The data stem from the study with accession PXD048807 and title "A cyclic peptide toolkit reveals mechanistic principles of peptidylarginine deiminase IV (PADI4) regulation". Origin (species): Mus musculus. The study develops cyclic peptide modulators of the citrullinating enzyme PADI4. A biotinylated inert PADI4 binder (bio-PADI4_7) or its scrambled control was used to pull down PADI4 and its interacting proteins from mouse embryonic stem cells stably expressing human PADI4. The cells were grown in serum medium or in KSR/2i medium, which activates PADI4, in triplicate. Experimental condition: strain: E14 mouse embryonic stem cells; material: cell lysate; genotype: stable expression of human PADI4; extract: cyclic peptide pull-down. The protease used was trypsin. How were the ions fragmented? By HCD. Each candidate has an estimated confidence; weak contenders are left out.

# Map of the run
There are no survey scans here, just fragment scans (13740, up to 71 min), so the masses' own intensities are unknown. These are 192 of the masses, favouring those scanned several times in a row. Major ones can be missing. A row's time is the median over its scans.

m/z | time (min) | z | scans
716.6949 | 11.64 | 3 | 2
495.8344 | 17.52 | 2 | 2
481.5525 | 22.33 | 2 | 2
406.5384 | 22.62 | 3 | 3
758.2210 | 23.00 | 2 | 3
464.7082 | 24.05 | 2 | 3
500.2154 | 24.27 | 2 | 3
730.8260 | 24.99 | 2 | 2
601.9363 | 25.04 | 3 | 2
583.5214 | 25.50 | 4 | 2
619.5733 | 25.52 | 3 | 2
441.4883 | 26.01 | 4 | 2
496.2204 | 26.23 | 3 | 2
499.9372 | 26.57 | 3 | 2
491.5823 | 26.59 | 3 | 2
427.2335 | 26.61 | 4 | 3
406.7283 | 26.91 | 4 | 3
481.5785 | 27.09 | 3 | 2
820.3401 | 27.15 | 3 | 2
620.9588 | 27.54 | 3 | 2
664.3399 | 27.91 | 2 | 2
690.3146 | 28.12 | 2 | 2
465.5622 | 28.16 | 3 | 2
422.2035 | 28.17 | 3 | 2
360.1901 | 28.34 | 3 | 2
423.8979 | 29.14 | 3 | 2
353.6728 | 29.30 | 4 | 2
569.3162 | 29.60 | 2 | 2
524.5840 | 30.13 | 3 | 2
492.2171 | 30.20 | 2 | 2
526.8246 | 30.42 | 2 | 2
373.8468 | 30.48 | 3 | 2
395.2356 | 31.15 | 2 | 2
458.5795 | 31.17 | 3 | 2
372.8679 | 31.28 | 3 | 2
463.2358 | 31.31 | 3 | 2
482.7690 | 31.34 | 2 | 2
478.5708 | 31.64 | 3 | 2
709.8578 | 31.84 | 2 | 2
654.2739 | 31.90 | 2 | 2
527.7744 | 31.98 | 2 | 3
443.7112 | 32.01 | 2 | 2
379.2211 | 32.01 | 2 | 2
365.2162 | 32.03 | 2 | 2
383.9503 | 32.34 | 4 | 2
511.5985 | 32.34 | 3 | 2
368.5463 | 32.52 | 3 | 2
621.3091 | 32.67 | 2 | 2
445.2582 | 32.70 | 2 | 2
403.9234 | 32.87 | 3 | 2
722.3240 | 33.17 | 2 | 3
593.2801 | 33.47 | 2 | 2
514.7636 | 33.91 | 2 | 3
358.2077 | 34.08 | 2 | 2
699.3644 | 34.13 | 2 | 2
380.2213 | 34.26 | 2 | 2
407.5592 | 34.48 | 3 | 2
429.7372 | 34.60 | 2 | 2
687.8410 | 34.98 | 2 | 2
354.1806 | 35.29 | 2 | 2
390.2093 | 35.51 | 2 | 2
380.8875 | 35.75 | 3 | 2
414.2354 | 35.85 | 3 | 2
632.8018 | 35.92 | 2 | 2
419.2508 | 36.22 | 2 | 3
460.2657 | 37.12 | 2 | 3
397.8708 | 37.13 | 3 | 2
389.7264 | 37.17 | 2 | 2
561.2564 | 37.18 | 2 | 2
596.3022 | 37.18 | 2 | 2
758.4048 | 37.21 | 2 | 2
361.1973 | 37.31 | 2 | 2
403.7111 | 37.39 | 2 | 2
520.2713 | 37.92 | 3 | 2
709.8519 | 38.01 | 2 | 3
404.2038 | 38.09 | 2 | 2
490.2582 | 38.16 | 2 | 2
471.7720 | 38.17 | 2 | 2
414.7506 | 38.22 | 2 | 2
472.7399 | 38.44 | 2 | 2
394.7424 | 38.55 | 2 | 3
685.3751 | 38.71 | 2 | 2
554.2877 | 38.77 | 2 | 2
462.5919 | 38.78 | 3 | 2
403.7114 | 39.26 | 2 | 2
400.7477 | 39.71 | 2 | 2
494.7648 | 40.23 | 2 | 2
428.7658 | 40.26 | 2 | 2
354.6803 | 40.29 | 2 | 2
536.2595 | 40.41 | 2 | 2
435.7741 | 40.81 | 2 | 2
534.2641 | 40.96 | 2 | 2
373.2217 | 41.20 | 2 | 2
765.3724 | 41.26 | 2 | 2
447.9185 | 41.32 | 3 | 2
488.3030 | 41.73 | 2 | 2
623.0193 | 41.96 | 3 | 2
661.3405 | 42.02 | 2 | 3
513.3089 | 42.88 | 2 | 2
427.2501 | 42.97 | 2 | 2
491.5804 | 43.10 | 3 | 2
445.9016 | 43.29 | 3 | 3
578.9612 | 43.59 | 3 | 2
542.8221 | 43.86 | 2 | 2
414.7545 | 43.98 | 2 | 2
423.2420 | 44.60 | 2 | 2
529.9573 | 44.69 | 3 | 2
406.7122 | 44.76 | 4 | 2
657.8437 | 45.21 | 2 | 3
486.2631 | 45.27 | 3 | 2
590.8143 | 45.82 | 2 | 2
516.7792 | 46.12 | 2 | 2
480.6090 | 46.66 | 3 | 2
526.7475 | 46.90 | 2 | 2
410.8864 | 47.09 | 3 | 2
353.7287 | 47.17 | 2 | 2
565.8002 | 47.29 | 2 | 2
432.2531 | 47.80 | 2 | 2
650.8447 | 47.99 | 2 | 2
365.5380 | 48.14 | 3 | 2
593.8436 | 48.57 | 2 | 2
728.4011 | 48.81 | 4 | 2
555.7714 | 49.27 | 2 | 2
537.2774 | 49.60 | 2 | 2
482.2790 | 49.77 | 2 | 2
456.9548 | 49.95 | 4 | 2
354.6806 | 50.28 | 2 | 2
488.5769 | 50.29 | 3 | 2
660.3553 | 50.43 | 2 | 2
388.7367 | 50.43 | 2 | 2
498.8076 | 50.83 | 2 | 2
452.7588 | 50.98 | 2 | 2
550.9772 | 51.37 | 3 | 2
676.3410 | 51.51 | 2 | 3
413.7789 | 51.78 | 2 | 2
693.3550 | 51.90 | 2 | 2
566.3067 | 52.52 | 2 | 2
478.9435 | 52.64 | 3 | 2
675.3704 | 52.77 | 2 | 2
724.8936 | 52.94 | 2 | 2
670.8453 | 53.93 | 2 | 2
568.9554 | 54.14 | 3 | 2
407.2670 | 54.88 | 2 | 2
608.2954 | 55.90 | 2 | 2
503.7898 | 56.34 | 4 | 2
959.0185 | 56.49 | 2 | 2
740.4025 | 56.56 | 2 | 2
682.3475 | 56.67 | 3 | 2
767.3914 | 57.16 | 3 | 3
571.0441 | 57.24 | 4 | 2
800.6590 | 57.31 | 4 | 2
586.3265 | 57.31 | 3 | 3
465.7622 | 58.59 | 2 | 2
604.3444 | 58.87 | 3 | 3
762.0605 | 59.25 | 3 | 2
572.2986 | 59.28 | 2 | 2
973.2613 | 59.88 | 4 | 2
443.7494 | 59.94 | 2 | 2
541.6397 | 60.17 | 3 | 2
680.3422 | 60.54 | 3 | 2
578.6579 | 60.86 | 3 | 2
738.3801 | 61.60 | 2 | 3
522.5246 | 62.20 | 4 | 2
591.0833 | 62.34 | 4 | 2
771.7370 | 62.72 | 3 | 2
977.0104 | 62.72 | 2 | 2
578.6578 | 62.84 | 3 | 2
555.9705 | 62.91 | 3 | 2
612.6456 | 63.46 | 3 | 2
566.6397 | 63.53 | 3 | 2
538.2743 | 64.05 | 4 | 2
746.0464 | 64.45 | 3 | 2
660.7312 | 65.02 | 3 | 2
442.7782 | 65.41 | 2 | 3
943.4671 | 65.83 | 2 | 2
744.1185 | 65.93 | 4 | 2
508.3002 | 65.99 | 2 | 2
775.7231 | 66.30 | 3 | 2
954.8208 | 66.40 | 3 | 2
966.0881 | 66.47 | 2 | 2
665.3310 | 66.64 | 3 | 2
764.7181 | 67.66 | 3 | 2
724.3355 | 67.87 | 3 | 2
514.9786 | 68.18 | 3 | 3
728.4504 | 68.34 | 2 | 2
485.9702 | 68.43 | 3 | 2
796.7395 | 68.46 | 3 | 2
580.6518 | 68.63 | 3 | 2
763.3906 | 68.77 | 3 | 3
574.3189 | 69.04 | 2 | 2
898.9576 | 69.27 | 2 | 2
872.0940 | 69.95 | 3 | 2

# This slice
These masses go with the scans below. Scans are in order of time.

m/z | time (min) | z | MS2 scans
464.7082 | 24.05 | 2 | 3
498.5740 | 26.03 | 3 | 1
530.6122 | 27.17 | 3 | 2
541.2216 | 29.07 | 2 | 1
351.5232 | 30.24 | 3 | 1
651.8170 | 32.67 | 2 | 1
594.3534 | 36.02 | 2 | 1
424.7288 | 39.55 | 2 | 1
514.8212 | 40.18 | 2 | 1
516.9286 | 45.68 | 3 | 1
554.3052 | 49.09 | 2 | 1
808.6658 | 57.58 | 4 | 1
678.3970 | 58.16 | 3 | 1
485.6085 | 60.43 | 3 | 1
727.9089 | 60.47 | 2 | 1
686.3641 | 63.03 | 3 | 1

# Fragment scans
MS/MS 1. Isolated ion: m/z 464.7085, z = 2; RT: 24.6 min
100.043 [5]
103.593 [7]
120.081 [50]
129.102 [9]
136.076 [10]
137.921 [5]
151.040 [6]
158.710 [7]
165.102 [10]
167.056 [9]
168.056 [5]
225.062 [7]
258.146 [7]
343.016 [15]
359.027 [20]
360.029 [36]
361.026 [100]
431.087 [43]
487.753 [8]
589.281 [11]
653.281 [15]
Assignment: no reliable match

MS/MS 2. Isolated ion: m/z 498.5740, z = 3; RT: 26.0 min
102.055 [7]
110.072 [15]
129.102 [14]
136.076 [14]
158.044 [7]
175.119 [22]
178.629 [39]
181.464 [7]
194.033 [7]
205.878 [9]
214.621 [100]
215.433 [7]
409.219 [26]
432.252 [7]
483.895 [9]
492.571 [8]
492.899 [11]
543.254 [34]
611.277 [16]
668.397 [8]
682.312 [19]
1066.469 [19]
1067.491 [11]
Assignment: RRDPTGEASDAYR
Assignment confidence: probable
Ions assigned:
214.621 b3^2+
543.254 b10^2+
409.219 y3
175.119 y1
1066.469 y10
682.312 y6
611.277 y5
136.076 imm Y
1067.491 b10-H2O
492.899 prec-NH3^3+
492.571 prec-H2O^3+
102.055 imm E

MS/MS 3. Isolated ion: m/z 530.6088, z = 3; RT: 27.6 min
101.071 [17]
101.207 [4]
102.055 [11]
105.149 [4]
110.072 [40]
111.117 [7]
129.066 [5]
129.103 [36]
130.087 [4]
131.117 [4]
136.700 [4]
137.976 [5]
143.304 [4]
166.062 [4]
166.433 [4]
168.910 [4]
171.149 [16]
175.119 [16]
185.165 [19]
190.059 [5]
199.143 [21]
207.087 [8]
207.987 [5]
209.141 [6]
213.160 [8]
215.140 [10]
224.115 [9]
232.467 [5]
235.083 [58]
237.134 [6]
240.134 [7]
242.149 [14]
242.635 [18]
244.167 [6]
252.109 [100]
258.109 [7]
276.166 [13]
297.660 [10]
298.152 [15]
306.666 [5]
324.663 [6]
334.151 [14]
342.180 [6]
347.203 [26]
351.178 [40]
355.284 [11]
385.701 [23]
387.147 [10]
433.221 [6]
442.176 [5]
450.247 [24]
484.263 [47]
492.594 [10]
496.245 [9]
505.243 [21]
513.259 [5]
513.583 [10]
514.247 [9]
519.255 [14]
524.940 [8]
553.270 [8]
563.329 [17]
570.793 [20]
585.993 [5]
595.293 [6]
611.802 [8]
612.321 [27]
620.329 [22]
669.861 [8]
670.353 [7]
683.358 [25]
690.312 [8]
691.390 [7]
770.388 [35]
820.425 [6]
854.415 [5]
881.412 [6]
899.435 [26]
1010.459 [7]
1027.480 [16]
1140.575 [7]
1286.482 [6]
Assignment: NHVVLQESAQHATR
Assignment confidence: confident
Ions assigned:
252.109 b2
235.083 b2-NH3
484.263 y4
110.072 imm H
351.178 b3
770.388 y7
612.321 y5
347.203 y3
899.435 y8
683.358 y6
450.247 b4
385.701 y7^2+
620.329 y11^2+
199.143 int. VV
505.243 y9-H2O^2+
570.793 y10^2+
185.165 int. VL-CO
242.635 y4^2+
101.071 imm Q
563.329 b5
1027.480 y9
171.149 int. VV-CO
175.119 y1
298.152 y5-NH3^2+
334.151 b3-NH3
242.149 int. LQ
276.166 y2
102.055 imm E
297.660 y5-H2O^2+
492.594 y13^3+
514.247 y9^2+
224.115 a2
213.160 int. VL
611.802 y11-NH3^2+
669.861 y12^2+
524.940 prec-NH3^3+
1010.459 y9-NH3
258.109 int. QE
691.390 b6
1140.575 y10
595.293 y5-NH3
209.141 int. HV-CO
820.425 b7
881.412 y8-H2O
237.134 int. HV
433.221 b4-NH3
342.180 y6^2+
306.666 y5^2+

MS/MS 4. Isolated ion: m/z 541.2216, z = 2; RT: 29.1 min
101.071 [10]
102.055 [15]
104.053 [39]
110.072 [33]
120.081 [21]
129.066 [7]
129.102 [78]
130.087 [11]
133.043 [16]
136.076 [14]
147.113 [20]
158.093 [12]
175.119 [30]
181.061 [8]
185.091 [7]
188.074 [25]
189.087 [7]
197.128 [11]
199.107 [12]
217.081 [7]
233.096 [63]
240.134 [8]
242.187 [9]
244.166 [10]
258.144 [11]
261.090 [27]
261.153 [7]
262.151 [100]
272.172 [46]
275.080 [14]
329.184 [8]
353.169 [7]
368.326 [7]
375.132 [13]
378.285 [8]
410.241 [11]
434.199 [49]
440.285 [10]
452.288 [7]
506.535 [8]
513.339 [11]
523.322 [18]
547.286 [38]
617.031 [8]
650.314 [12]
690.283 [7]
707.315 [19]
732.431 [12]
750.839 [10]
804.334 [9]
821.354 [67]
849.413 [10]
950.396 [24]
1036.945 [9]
Assignment: MENC(cam)LGDSR
Assignment confidence: confident
Ions assigned:
262.151 y2
821.354 y7
233.096 a2
434.199 y4
104.053 imm M
547.286 y5
175.119 y1
261.090 b2
950.396 y8
707.315 y6
133.043 imm C(cam)
102.055 imm E
275.080 int. NC(cam)
375.132 b3
158.093 y1-NH3
804.334 y7-NH3
690.283 y6-NH3

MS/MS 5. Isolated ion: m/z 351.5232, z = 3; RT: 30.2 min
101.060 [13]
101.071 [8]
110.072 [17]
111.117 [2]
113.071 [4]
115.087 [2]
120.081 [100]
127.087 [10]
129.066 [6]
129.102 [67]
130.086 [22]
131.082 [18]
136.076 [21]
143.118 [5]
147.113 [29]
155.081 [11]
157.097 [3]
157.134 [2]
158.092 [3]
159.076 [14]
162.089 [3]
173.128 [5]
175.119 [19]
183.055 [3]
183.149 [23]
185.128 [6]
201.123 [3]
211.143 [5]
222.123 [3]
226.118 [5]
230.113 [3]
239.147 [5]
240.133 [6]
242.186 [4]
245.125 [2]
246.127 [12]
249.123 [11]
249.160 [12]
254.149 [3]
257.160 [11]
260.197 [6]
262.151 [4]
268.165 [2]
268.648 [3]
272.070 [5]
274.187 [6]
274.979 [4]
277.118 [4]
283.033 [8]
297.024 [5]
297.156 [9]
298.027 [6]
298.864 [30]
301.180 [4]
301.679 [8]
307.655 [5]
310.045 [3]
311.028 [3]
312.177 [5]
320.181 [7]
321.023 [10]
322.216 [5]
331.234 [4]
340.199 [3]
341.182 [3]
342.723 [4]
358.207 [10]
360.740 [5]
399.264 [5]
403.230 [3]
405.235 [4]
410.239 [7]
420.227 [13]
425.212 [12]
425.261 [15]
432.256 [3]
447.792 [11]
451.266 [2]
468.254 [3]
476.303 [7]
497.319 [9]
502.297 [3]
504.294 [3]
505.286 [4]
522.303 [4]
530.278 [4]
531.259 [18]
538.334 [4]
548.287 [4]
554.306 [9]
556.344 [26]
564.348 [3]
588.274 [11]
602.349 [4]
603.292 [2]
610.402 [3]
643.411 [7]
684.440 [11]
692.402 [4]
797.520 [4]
Assignment: KQTFQC(cam)LK
Assignment confidence: confident
Ions assigned:
120.081 b2-H2O^2+
129.102 y1-H2O
147.113 y1
130.086 y1-NH3
531.259 y4-NH3
420.227 y3
257.160 b2
358.207 b3
101.071 imm Q
260.197 y2
240.133 b2-NH3
239.147 b2-H2O
242.186 y2-H2O
548.287 y4
530.278 y4-H2O
341.182 b3-NH3
340.199 b3-H2O
Probably co-isolated: TGPIKPQAIK/3 at m/z 351.55, with b2 159.076, y3 331.234, y5 556.344, y6 684.440, y7 797.520

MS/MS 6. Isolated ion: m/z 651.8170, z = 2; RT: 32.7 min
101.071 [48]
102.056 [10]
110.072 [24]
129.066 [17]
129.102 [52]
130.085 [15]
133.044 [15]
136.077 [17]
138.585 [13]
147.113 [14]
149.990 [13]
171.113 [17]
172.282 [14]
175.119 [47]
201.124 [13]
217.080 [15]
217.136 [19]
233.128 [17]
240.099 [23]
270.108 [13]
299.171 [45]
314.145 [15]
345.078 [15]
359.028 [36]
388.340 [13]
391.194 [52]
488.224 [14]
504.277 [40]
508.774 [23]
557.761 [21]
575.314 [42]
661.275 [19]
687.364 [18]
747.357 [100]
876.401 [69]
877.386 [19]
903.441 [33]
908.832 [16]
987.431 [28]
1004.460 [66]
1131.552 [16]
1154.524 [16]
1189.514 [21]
Assignment: IGQQEGDAISER
Assignment confidence: confident
Ions assigned:
747.357 y7
876.401 y8
1004.460 y9
391.194 y3
101.071 imm Q
175.119 y1
299.171 b3
575.314 y5
504.277 y4
987.431 y9-NH3
557.761 y10-H2O^2+
171.113 b2
314.145 int. GQQ
217.080 int. SE
201.124 int. IS
102.056 imm E

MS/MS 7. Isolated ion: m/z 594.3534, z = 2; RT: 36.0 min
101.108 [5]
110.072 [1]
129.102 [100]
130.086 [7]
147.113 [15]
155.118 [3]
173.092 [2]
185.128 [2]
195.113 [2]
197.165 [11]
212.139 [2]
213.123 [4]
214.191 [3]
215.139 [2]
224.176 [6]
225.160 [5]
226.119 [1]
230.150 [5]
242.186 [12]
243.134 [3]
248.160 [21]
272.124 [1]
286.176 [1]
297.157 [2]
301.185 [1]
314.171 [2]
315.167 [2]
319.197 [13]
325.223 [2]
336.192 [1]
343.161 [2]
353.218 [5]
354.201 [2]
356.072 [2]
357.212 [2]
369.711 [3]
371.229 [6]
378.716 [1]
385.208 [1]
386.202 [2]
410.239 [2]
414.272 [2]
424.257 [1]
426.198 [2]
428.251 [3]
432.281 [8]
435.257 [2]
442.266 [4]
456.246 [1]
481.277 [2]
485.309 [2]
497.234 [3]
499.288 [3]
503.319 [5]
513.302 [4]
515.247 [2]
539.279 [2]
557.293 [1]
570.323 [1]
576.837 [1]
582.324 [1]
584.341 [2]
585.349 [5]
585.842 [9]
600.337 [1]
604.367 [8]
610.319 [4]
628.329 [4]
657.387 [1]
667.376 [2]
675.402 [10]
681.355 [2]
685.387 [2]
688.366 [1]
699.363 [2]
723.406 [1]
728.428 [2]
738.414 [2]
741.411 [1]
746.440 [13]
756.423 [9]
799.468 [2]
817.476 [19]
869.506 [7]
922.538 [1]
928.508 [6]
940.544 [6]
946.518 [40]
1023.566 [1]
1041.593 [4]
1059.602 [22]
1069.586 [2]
Assignment: KLEAAATALATK
Assignment confidence: confident
Ions assigned:
129.102 y1-H2O
946.518 y10
1059.602 y11
248.160 y2
817.476 y9
147.113 y1
746.440 y8
319.197 y3
242.186 b2
675.402 y7
756.423 b8
585.842 prec-NH3^2+
604.367 y6
432.281 y4
130.086 y1-NH3
869.506 b9
224.176 b2-H2O
928.508 y10-H2O
940.544 b10
371.229 b3
225.160 b2-NH3
353.218 b3-H2O
585.349 prec-H2O^2+
503.319 y5
101.108 a1
230.150 y2-H2O
442.266 b4
1041.593 b11
513.302 b5
214.191 a2
243.134 int. LE
369.711 b8-H2O^2+
584.341 b6
685.387 b7
173.092 int. AT
357.212 int. ATAL
314.171 int. LEA
414.272 y4-H2O
315.167 int. AAAT
354.201 b3-NH3
728.428 y8-H2O
738.414 b8-H2O
485.309 y5-H2O
435.257 b9^2+
215.139 int. LE-CO
185.128 int. AL
799.468 y9-H2O
343.161 int. EAAA
667.376 b7-H2O
385.208 int. LEAA
657.387 y7-H2O
286.176 int. TAL
272.124 int. EAA
378.716 b8^2+
424.257 b4-H2O
301.185 y3-H2O
922.538 b10-H2O

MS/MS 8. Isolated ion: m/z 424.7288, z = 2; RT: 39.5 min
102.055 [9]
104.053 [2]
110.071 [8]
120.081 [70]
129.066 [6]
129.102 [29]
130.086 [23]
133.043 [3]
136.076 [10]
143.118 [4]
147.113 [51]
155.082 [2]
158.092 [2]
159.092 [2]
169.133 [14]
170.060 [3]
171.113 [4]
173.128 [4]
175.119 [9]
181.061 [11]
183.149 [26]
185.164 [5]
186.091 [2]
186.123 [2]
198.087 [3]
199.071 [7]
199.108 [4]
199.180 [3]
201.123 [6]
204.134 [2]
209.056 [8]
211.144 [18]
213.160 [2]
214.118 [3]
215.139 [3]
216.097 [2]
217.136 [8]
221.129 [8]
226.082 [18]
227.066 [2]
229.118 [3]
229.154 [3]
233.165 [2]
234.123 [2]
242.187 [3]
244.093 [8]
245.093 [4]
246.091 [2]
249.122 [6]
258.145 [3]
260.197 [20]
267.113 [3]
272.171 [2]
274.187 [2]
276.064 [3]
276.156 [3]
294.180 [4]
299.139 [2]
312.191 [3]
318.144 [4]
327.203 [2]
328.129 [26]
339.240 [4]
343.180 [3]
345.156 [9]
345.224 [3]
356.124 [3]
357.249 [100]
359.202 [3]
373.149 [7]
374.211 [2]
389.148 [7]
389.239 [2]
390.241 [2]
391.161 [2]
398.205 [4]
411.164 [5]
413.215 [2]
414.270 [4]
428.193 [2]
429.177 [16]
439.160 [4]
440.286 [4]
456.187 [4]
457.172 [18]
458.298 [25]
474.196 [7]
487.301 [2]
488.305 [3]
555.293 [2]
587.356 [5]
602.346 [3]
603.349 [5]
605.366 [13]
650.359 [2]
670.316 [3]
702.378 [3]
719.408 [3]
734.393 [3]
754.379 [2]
Assignment: ENFTPLK
Assignment confidence: confident
Ions assigned:
357.249 y3
120.081 imm F
147.113 y1
129.102 y1-H2O
183.149 int. PL-CO
458.298 y4
130.086 y1-NH3
260.197 y2
211.144 int. PL
226.082 b2-H2O
605.366 y5
102.055 a1
221.129 int. FT-CO
244.093 b2
373.149 b3-H2O
474.196 b4-H2O
249.122 int. FT
587.356 y5-H2O
440.286 y4-H2O
199.108 int. TP
294.180 y5-H2O^2+
171.113 int. TP-CO
339.240 y3-H2O
312.191 int. TPL
242.187 y2-H2O
719.408 y6
702.378 y6-NH3
216.097 a2
227.066 b2-NH3
391.161 b3

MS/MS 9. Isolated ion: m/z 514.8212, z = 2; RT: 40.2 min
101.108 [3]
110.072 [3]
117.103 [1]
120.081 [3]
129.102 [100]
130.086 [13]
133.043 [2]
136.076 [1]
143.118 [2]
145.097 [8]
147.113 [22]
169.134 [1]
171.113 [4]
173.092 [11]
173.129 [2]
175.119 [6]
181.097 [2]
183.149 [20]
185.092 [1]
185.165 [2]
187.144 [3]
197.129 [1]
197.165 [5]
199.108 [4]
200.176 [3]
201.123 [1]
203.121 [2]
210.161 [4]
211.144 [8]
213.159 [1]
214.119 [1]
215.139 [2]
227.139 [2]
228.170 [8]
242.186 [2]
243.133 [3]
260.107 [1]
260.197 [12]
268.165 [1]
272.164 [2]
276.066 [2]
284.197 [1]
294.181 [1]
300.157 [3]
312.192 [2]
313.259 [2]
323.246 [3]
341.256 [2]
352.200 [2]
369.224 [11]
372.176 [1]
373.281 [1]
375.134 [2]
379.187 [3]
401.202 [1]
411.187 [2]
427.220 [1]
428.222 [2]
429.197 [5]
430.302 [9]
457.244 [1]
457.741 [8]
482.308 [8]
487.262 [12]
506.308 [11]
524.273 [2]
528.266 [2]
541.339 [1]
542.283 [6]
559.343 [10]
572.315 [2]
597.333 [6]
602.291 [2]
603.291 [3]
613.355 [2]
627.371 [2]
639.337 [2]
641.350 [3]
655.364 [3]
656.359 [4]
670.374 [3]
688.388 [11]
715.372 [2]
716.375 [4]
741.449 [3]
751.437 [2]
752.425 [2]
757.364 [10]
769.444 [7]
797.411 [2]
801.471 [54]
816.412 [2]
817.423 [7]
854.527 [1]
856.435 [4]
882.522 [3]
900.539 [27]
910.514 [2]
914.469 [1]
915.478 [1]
Assignment: KVLEEGLLK
Assignment confidence: confident
Ions assigned:
129.102 y1-H2O
801.471 y7
900.539 y8
147.113 y1
130.086 y1-NH3
260.197 y2
688.388 y6
506.308 prec-NH3^2+
559.343 y5
430.302 y4
211.144 b2-NH3
228.170 b2
769.444 b7
429.197 int. LEEG
210.161 b2-H2O
656.359 b6
171.113 int. GL
882.522 b8
243.133 int. LE
200.176 a2
300.157 int. EGL
741.449 a7
670.374 y6-H2O
323.246 b3-H2O
101.108 a1
639.337 b6-NH3
752.425 b7-NH3
341.256 b3
242.186 y2-H2O
143.118 int. GL-CO
185.165 int. VL-CO
215.139 int. LE-CO
751.437 b7-H2O
313.259 a3
227.139 b4-NH3^2+
541.339 y5-H2O
372.176 int. LEE
284.197 int. GLL
373.281 y3
213.159 int. VL

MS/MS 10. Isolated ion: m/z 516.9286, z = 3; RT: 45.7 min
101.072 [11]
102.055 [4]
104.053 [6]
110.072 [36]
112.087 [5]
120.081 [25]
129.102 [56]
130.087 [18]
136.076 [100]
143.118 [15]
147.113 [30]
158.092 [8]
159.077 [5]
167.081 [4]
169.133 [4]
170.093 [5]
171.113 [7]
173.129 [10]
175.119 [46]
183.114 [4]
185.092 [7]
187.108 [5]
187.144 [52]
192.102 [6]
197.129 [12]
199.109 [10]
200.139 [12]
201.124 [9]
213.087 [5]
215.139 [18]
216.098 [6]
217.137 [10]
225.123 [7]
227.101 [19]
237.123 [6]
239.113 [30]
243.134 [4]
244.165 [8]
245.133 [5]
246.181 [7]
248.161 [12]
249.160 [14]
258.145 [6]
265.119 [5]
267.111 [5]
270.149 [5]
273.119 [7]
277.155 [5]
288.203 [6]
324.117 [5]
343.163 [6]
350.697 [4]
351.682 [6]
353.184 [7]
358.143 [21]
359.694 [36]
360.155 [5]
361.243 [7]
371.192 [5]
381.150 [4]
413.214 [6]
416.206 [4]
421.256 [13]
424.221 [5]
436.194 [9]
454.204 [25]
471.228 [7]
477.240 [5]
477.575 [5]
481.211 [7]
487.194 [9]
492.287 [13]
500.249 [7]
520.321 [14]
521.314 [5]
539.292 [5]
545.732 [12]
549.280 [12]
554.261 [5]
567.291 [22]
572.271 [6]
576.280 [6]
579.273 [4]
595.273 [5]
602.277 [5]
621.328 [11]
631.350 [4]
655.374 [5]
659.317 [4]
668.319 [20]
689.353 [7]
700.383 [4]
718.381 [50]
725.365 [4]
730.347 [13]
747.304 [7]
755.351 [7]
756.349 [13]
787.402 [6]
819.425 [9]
Assignment: THNTLYTPEMLTK
Assignment confidence: confident
Ions assigned:
136.076 imm Y
129.102 y1-H2O
718.381 y6
110.072 imm H
359.694 y6^2+
147.113 y1
239.113 b2
454.204 b4
567.291 b5
358.143 int. PEM
130.087 y1-NH3
492.287 y4
730.347 b6
549.280 b5-H2O
248.161 y2
621.328 y5
436.194 b4-H2O
819.425 y7
361.243 y3
471.228 int. PEML
572.271 int. PEMLT
104.053 imm M
539.292 y9-H2O^2+
700.383 y6-H2O
102.055 imm E
416.206 b7^2+

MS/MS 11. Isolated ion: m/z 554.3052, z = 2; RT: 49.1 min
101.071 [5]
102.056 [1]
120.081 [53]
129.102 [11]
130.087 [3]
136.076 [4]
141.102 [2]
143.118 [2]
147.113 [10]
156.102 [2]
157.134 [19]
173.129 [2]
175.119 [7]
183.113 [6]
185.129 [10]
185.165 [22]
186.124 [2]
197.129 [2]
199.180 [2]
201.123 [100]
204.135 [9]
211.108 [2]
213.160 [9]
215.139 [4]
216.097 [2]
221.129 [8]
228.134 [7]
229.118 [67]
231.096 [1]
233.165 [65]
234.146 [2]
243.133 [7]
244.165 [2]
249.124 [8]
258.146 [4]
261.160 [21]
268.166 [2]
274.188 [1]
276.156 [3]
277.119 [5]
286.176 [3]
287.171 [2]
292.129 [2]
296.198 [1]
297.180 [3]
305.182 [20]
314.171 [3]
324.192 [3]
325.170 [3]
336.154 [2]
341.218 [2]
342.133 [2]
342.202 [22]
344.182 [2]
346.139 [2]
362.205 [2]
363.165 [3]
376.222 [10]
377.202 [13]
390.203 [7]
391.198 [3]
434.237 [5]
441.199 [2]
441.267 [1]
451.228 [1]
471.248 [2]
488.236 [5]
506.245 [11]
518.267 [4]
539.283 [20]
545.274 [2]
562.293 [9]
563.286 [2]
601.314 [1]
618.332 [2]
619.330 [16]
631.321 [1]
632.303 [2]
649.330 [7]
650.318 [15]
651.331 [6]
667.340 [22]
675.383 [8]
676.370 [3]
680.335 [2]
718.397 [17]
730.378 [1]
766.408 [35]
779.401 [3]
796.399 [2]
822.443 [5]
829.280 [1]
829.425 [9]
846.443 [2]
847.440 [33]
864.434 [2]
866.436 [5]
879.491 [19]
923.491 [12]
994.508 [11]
Assignment: DLLVQYATGK
Assignment confidence: confident
Ions assigned:
201.123 a2
229.118 b2
766.408 y7
185.165 int. LV-CO
667.340 y6
342.202 b3
305.182 y3
539.283 y5
879.491 y8
650.318 y6-NH3
129.102 y1-H2O
376.222 y4
147.113 y1
213.160 int. LV
204.135 y2
649.330 y6-H2O
228.134 int. VQ
101.071 imm Q
136.076 imm Y
324.192 b3-H2O
391.198 int. VQY
130.087 y1-NH3
325.170 y6-H2O^2+
363.165 int. QYA
341.218 int. LVQ
336.154 int. YAT
211.108 b2-H2O
292.129 int. QY
287.171 y3-H2O
186.124 y2-H2O
441.267 b4

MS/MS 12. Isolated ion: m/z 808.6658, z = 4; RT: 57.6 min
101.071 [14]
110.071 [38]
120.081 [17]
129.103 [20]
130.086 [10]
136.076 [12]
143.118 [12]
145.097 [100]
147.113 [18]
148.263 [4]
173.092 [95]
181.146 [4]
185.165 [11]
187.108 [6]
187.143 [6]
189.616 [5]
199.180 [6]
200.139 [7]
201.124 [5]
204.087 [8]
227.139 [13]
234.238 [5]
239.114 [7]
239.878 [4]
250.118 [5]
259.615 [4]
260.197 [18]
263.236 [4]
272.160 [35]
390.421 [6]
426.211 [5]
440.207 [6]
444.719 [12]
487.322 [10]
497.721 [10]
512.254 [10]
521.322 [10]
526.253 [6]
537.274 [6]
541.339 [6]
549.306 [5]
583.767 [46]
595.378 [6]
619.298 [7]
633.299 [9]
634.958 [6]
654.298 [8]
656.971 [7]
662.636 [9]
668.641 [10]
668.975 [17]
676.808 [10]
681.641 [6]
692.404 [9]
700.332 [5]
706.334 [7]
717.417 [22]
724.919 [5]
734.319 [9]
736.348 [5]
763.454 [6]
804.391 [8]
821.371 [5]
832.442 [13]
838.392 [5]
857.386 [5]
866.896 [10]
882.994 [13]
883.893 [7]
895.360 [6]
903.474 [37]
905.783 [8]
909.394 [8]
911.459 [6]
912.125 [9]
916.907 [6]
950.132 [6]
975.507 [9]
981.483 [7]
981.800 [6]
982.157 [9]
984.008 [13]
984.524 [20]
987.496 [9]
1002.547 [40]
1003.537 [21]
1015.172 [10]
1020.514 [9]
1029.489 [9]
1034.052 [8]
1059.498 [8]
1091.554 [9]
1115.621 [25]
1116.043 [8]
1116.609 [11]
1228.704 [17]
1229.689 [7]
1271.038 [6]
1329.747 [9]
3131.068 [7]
Assignment: TAVIDHHNYDVSDLGQHTLIVADTENLLK
Assignment confidence: confident
Ions assigned:
145.097 a2
173.092 b2
583.767 b10^2+
1002.547 y9
110.071 imm H
903.474 y8
272.160 b3
1115.621 y10
717.417 y6
984.524 y9-H2O
129.103 y1-H2O
147.113 y1
260.197 y2
1228.704 y11
668.975 b18^3+ iso1
101.071 imm Q
832.442 y7
984.008 y18^2+
882.994 y16^2+
136.076 imm Y
444.719 b8^2+
668.641 b18^3+
130.086 y1-NH3
676.808 b12^2+
487.322 y4
1329.747 y12
975.507 y18-NH3^2+
1020.514 y27^3+
987.496 y26^3+
633.299 b11^2+
734.319 b13^2+
804.391 prec-NH3^4+
706.334 b19^3+
239.114 int. HT
187.143 y3^2+
526.253 b9^2+
187.108 int. VS
911.459 y24^3+
634.958 b17^3+
549.306 y10-H2O^2+
724.919 y13-H2O^2+

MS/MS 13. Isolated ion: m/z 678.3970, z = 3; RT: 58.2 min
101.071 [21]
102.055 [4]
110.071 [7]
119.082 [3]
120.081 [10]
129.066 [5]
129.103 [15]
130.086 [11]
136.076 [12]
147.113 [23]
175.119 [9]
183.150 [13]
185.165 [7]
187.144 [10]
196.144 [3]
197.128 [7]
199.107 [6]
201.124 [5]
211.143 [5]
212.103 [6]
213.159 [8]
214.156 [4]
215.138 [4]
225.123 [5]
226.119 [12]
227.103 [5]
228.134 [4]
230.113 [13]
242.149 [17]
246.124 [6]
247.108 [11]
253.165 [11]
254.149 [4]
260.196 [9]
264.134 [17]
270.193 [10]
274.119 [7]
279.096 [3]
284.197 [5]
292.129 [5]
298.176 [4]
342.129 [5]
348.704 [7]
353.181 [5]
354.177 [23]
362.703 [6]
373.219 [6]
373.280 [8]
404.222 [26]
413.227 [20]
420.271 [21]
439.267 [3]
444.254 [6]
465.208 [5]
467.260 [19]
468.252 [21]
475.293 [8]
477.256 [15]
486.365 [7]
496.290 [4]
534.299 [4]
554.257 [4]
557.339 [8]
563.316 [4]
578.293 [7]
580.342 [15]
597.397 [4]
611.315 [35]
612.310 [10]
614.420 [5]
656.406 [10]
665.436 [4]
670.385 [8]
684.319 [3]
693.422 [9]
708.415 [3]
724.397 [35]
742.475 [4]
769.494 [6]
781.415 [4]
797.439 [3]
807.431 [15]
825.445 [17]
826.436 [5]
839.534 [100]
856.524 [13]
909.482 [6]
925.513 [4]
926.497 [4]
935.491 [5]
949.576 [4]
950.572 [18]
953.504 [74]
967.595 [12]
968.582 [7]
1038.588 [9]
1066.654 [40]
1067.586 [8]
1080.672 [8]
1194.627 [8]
Assignment: LRPEDITQIQPQQLLLK
Assignment confidence: confident
Ions assigned:
839.534 y7
953.504 b8
724.397 b6
611.315 b5
404.222 b7-H2O^2+
354.177 int. QPQ
147.113 y1
420.271 y7^2+
468.252 b8-H2O^2+
101.071 imm Q
413.227 b7^2+
467.260 int. QIQP
950.572 y8-NH3
242.149 int. QI
825.445 b7
129.103 y1-H2O
807.431 b7-H2O
580.342 int. PQQLL
477.256 b8^2+
230.113 int. TQ
226.119 int. QP
967.595 y8
130.086 y1-NH3
253.165 b2-NH3
270.193 b2
187.144 y3^2+
260.196 y2
175.119 b3-H2O^2+
1080.672 y9
373.280 y3
197.128 int. IT-H2O
486.365 y4
199.107 int. PE-CO
362.703 b6^2+
212.103 int. TQ-H2O
614.420 y5
935.491 b8-H2O
342.129 int. PED
227.103 int. PE
102.055 imm E
597.397 y5-NH3
214.156 int. QI-CO
215.138 int. IT
496.290 b4
925.513 a8
742.475 y6
684.319 int. PEDITQ

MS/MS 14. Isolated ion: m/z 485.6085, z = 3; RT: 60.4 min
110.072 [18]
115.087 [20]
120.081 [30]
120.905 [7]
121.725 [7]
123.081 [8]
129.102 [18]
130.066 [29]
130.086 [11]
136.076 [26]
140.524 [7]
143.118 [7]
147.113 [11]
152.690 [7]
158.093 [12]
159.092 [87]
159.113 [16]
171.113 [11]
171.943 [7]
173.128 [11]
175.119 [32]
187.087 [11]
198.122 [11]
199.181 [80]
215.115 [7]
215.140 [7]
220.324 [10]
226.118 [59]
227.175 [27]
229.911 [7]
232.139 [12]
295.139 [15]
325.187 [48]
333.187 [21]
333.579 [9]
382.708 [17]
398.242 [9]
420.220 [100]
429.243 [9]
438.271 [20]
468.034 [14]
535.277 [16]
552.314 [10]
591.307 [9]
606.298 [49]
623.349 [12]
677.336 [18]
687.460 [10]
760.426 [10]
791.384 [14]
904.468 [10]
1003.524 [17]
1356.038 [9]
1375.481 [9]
Assignment: LLPQVLNAWSTGR
Assignment confidence: confident
Ions assigned:
420.220 y4
159.092 imm W
199.181 a2
226.118 int. PQ
606.298 y5
325.187 int. PQV
175.119 y1
227.175 b2
333.187 y3
438.271 int. LPQV
677.336 y6
1003.524 y9
295.139 y5-NH3^2+
791.384 y7
232.139 y2
158.093 y1-NH3
623.349 int. PQVLNA
198.122 int. PQ-CO
904.468 y8
552.314 int. PQVLN
398.242 int. VLNA
215.115 y2-NH3

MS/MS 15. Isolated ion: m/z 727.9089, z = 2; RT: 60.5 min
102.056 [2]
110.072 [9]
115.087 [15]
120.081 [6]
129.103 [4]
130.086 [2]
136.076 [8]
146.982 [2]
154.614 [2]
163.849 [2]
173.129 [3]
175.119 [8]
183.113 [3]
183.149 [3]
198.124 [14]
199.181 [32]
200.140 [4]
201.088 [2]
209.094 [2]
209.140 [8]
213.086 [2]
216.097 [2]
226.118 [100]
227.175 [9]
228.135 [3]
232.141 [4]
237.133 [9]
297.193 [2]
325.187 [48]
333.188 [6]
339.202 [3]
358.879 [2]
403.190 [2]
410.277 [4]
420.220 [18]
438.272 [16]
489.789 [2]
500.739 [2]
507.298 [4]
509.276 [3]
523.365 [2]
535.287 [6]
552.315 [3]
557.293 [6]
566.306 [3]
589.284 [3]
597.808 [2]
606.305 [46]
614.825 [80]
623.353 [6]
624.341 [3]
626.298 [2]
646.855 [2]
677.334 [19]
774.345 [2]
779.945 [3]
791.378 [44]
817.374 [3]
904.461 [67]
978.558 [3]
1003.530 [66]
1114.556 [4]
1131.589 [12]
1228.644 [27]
Same neutral mass as scan 14, at another charge and at about the same time. The peaks in common include scan 14's y2, y3, y4, y5, y6, y7, y8 and y9.
Assignment: LLPQVLNAWSTGR
Assignment confidence: confident
Ions assigned:
226.118 int. PQ
614.825 y11^2+
904.461 y8
1003.530 y9
325.187 int. PQV
606.305 y5
791.378 y7
199.181 a2
1228.644 y11
677.334 y6
420.220 y4
438.272 int. LPQV
198.124 int. PQ-CO
1131.589 y10
227.175 b2
175.119 y1
557.293 y10-H2O^2+
333.188 y3
623.353 int. PQVLNA
1114.556 y10-NH3
200.140 int. QV-CO
232.141 y2
228.135 int. QV
552.315 int. PQVLN
339.202 int. LPQ
774.345 y7-NH3
403.190 y4-NH3

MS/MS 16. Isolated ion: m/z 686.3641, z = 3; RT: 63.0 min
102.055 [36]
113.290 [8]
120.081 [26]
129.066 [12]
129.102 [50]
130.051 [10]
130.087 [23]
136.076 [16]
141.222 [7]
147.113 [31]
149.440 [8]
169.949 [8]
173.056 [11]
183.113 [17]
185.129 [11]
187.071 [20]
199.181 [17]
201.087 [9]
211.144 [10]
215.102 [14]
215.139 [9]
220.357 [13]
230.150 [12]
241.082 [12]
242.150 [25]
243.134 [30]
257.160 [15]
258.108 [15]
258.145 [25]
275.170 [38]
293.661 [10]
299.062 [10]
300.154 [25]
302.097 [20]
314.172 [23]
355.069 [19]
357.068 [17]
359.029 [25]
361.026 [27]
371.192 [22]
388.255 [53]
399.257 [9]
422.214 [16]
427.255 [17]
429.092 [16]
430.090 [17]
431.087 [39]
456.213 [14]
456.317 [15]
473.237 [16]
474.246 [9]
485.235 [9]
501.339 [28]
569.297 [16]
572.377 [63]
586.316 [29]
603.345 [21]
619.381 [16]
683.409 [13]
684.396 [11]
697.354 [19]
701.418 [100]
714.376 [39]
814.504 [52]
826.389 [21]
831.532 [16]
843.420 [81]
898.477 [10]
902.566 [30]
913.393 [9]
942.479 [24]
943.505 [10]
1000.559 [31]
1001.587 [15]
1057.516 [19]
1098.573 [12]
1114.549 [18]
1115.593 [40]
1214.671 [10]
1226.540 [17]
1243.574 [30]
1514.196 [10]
Assignment: KTENLQEVDGEIEALLQK
Assignment confidence: confident
Ions assigned:
701.418 y6
843.420 b7
572.377 y5
388.255 y3
814.504 y7
129.102 y1-H2O
1115.593 y10
714.376 b6
275.170 y2
102.055 imm E
1000.559 y9
147.113 y1
243.134 int. EI
1243.574 b11
586.316 b5
501.339 y4
258.145 y2-NH3
300.154 int. GEI
242.150 int. LQ
942.479 b8
130.087 y1-NH3
314.172 int. IEA
371.192 int. LQE
826.389 b7-NH3
187.071 int. GE
302.097 int. DGE
697.354 b6-NH3
1057.516 b9
1114.549 b10
1226.540 b11-NH3
427.255 int. IEAL
422.214 b7^2+
569.297 b5-NH3
473.237 b4
257.160 y2-H2O
258.108 int. QE
215.102 int. VD
456.213 b4-NH3
683.409 y6-H2O
230.150 b2
1098.573 y10-NH3
185.129 int. AL
173.056 int. DG
684.396 y6-NH3
1214.671 y11
293.661 b5^2+
485.235 int. ENLQ
215.139 int. EI-CO
201.087 int. EA

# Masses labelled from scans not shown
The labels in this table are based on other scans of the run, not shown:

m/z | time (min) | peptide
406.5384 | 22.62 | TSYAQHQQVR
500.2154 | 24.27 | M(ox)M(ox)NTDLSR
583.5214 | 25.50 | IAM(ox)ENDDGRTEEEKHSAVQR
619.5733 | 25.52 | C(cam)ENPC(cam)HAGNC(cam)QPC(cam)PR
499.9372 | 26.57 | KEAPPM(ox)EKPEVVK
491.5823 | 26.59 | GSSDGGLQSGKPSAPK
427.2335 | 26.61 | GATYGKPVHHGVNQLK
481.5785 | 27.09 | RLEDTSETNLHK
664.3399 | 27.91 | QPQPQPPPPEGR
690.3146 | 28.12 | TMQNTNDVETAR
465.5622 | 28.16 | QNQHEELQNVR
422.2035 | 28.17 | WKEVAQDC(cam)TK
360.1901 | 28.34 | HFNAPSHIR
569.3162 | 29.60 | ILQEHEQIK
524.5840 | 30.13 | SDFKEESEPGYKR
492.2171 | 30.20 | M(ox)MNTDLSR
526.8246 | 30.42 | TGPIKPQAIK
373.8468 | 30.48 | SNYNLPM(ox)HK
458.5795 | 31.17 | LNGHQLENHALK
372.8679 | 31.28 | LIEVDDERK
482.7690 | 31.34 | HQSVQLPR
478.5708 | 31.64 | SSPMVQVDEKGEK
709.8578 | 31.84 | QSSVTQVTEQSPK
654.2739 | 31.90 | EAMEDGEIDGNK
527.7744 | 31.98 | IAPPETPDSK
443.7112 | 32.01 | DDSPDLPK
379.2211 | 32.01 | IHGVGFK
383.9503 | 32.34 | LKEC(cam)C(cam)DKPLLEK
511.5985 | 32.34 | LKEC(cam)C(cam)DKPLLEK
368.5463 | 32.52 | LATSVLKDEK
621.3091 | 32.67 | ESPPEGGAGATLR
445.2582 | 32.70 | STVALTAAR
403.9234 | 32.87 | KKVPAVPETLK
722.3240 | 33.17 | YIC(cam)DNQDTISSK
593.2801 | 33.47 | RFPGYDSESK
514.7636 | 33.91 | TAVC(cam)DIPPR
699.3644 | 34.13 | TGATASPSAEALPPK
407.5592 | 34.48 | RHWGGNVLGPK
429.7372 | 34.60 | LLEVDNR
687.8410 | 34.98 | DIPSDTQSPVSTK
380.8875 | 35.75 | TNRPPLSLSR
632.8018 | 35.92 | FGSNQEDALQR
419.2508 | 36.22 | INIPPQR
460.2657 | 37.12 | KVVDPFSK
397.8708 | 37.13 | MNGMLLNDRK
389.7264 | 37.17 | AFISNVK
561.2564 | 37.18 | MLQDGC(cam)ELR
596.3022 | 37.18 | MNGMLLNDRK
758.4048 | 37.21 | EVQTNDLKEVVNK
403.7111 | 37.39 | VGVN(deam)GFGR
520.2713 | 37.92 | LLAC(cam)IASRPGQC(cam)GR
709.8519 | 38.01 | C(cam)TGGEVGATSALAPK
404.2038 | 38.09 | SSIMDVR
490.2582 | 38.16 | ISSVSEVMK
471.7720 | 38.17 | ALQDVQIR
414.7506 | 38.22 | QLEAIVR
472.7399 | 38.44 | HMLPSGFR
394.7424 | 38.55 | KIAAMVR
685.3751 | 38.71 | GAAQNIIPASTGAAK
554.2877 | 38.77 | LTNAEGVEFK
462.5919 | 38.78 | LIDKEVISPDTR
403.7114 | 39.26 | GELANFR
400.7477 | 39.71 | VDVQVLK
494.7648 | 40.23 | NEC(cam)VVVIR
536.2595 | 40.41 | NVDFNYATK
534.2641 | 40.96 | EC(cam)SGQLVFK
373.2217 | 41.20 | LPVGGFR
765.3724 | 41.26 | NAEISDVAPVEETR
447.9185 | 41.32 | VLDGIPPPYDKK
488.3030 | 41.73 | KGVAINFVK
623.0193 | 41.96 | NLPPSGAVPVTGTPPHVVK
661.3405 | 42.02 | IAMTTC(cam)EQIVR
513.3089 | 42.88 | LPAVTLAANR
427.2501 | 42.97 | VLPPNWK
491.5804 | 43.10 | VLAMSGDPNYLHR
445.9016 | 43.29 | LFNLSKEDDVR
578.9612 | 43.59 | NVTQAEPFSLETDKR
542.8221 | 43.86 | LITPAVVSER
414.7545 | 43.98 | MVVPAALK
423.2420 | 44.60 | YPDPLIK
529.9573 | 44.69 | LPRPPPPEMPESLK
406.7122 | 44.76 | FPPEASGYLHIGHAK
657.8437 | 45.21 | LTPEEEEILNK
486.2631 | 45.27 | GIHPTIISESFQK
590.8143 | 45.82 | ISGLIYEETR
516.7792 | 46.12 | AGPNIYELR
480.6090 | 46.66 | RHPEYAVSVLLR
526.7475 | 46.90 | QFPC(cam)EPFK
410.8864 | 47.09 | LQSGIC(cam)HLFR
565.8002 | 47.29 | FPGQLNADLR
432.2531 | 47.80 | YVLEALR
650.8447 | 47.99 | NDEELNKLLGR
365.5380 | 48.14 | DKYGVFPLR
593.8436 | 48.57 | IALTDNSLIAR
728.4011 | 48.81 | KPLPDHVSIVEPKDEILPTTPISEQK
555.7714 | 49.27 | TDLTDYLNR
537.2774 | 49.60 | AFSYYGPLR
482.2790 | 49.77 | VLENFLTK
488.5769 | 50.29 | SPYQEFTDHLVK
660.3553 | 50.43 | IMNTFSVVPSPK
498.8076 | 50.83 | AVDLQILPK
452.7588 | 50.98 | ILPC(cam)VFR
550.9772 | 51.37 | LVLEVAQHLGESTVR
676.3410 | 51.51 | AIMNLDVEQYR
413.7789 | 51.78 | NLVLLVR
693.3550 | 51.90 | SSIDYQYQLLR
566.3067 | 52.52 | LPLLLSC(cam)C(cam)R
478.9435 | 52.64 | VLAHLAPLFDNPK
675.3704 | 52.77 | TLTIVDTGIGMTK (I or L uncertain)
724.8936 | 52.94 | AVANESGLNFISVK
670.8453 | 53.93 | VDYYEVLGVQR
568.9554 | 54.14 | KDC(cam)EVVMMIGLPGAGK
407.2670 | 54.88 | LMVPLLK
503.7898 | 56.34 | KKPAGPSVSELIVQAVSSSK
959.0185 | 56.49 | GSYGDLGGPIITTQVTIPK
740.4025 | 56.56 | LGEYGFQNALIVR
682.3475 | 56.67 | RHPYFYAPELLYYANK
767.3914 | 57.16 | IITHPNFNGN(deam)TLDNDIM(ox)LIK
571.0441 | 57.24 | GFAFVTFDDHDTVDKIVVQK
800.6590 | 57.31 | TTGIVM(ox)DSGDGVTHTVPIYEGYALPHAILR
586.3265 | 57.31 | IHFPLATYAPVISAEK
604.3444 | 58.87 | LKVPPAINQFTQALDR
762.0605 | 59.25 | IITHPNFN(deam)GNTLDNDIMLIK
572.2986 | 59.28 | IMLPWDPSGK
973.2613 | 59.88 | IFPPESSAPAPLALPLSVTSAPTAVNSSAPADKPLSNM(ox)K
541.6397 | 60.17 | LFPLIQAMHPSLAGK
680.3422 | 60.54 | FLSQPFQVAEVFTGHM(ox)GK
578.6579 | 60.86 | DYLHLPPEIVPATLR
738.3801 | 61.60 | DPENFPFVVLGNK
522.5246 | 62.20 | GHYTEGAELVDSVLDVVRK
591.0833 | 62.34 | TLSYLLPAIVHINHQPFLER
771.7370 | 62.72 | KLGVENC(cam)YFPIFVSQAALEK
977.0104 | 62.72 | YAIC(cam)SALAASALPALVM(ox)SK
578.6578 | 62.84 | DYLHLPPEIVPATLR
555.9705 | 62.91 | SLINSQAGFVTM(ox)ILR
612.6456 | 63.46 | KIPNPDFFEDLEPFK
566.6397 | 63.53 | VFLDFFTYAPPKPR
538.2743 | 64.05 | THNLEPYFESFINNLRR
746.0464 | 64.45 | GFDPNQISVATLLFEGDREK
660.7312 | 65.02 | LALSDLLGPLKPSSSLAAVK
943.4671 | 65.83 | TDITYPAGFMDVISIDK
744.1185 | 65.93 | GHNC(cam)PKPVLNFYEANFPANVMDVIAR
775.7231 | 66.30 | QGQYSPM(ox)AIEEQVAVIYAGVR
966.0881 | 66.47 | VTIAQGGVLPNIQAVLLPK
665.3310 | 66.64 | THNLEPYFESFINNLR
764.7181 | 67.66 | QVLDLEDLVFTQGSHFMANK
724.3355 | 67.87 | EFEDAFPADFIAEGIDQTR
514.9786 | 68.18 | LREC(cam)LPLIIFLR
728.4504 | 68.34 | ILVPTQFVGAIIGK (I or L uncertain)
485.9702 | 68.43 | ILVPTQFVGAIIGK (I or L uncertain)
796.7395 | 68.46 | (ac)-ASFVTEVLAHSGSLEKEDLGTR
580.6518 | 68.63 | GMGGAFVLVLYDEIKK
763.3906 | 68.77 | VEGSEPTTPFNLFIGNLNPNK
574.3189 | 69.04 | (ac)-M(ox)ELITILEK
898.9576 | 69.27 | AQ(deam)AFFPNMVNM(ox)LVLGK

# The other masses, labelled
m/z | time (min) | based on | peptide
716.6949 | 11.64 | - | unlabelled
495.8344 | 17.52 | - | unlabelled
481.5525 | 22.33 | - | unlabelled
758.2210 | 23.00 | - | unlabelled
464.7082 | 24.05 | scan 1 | unlabelled
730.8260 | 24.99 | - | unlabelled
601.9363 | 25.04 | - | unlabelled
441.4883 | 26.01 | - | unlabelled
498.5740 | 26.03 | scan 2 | RRDPTGEASDAYR
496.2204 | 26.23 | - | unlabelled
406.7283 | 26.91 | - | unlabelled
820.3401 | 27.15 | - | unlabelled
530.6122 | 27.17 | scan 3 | NHVVLQESAQHATR
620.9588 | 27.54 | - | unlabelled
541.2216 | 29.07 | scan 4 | MENC(cam)LGDSR
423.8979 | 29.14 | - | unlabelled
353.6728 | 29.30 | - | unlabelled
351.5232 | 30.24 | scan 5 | KQTFQC(cam)LK
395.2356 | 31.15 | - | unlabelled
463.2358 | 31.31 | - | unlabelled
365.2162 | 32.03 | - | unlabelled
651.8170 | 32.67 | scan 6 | IGQQEGDAISER
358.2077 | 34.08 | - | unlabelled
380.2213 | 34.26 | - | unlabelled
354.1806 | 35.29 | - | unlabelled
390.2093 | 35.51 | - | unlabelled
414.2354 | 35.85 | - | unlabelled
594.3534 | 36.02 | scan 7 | KLEAAATALATK
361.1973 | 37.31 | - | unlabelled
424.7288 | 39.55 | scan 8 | ENFTPLK
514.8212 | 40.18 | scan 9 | KVLEEGLLK
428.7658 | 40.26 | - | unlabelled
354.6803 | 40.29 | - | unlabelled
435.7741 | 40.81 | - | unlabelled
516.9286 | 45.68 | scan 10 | THNTLYTPEMLTK
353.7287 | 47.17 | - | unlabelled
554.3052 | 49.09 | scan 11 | DLLVQYATGK
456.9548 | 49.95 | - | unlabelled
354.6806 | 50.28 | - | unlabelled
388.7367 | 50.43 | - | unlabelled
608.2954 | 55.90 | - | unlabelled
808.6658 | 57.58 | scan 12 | TAVIDHHNYDVSDLGQHTLIVADTENLLK
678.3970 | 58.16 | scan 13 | LRPEDITQIQPQQLLLK
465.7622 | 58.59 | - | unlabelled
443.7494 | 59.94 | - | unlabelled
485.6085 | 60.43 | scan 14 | LLPQVLNAWSTGR
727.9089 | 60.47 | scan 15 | LLPQVLNAWSTGR
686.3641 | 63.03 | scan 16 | KTENLQEVDGEIEALLQK
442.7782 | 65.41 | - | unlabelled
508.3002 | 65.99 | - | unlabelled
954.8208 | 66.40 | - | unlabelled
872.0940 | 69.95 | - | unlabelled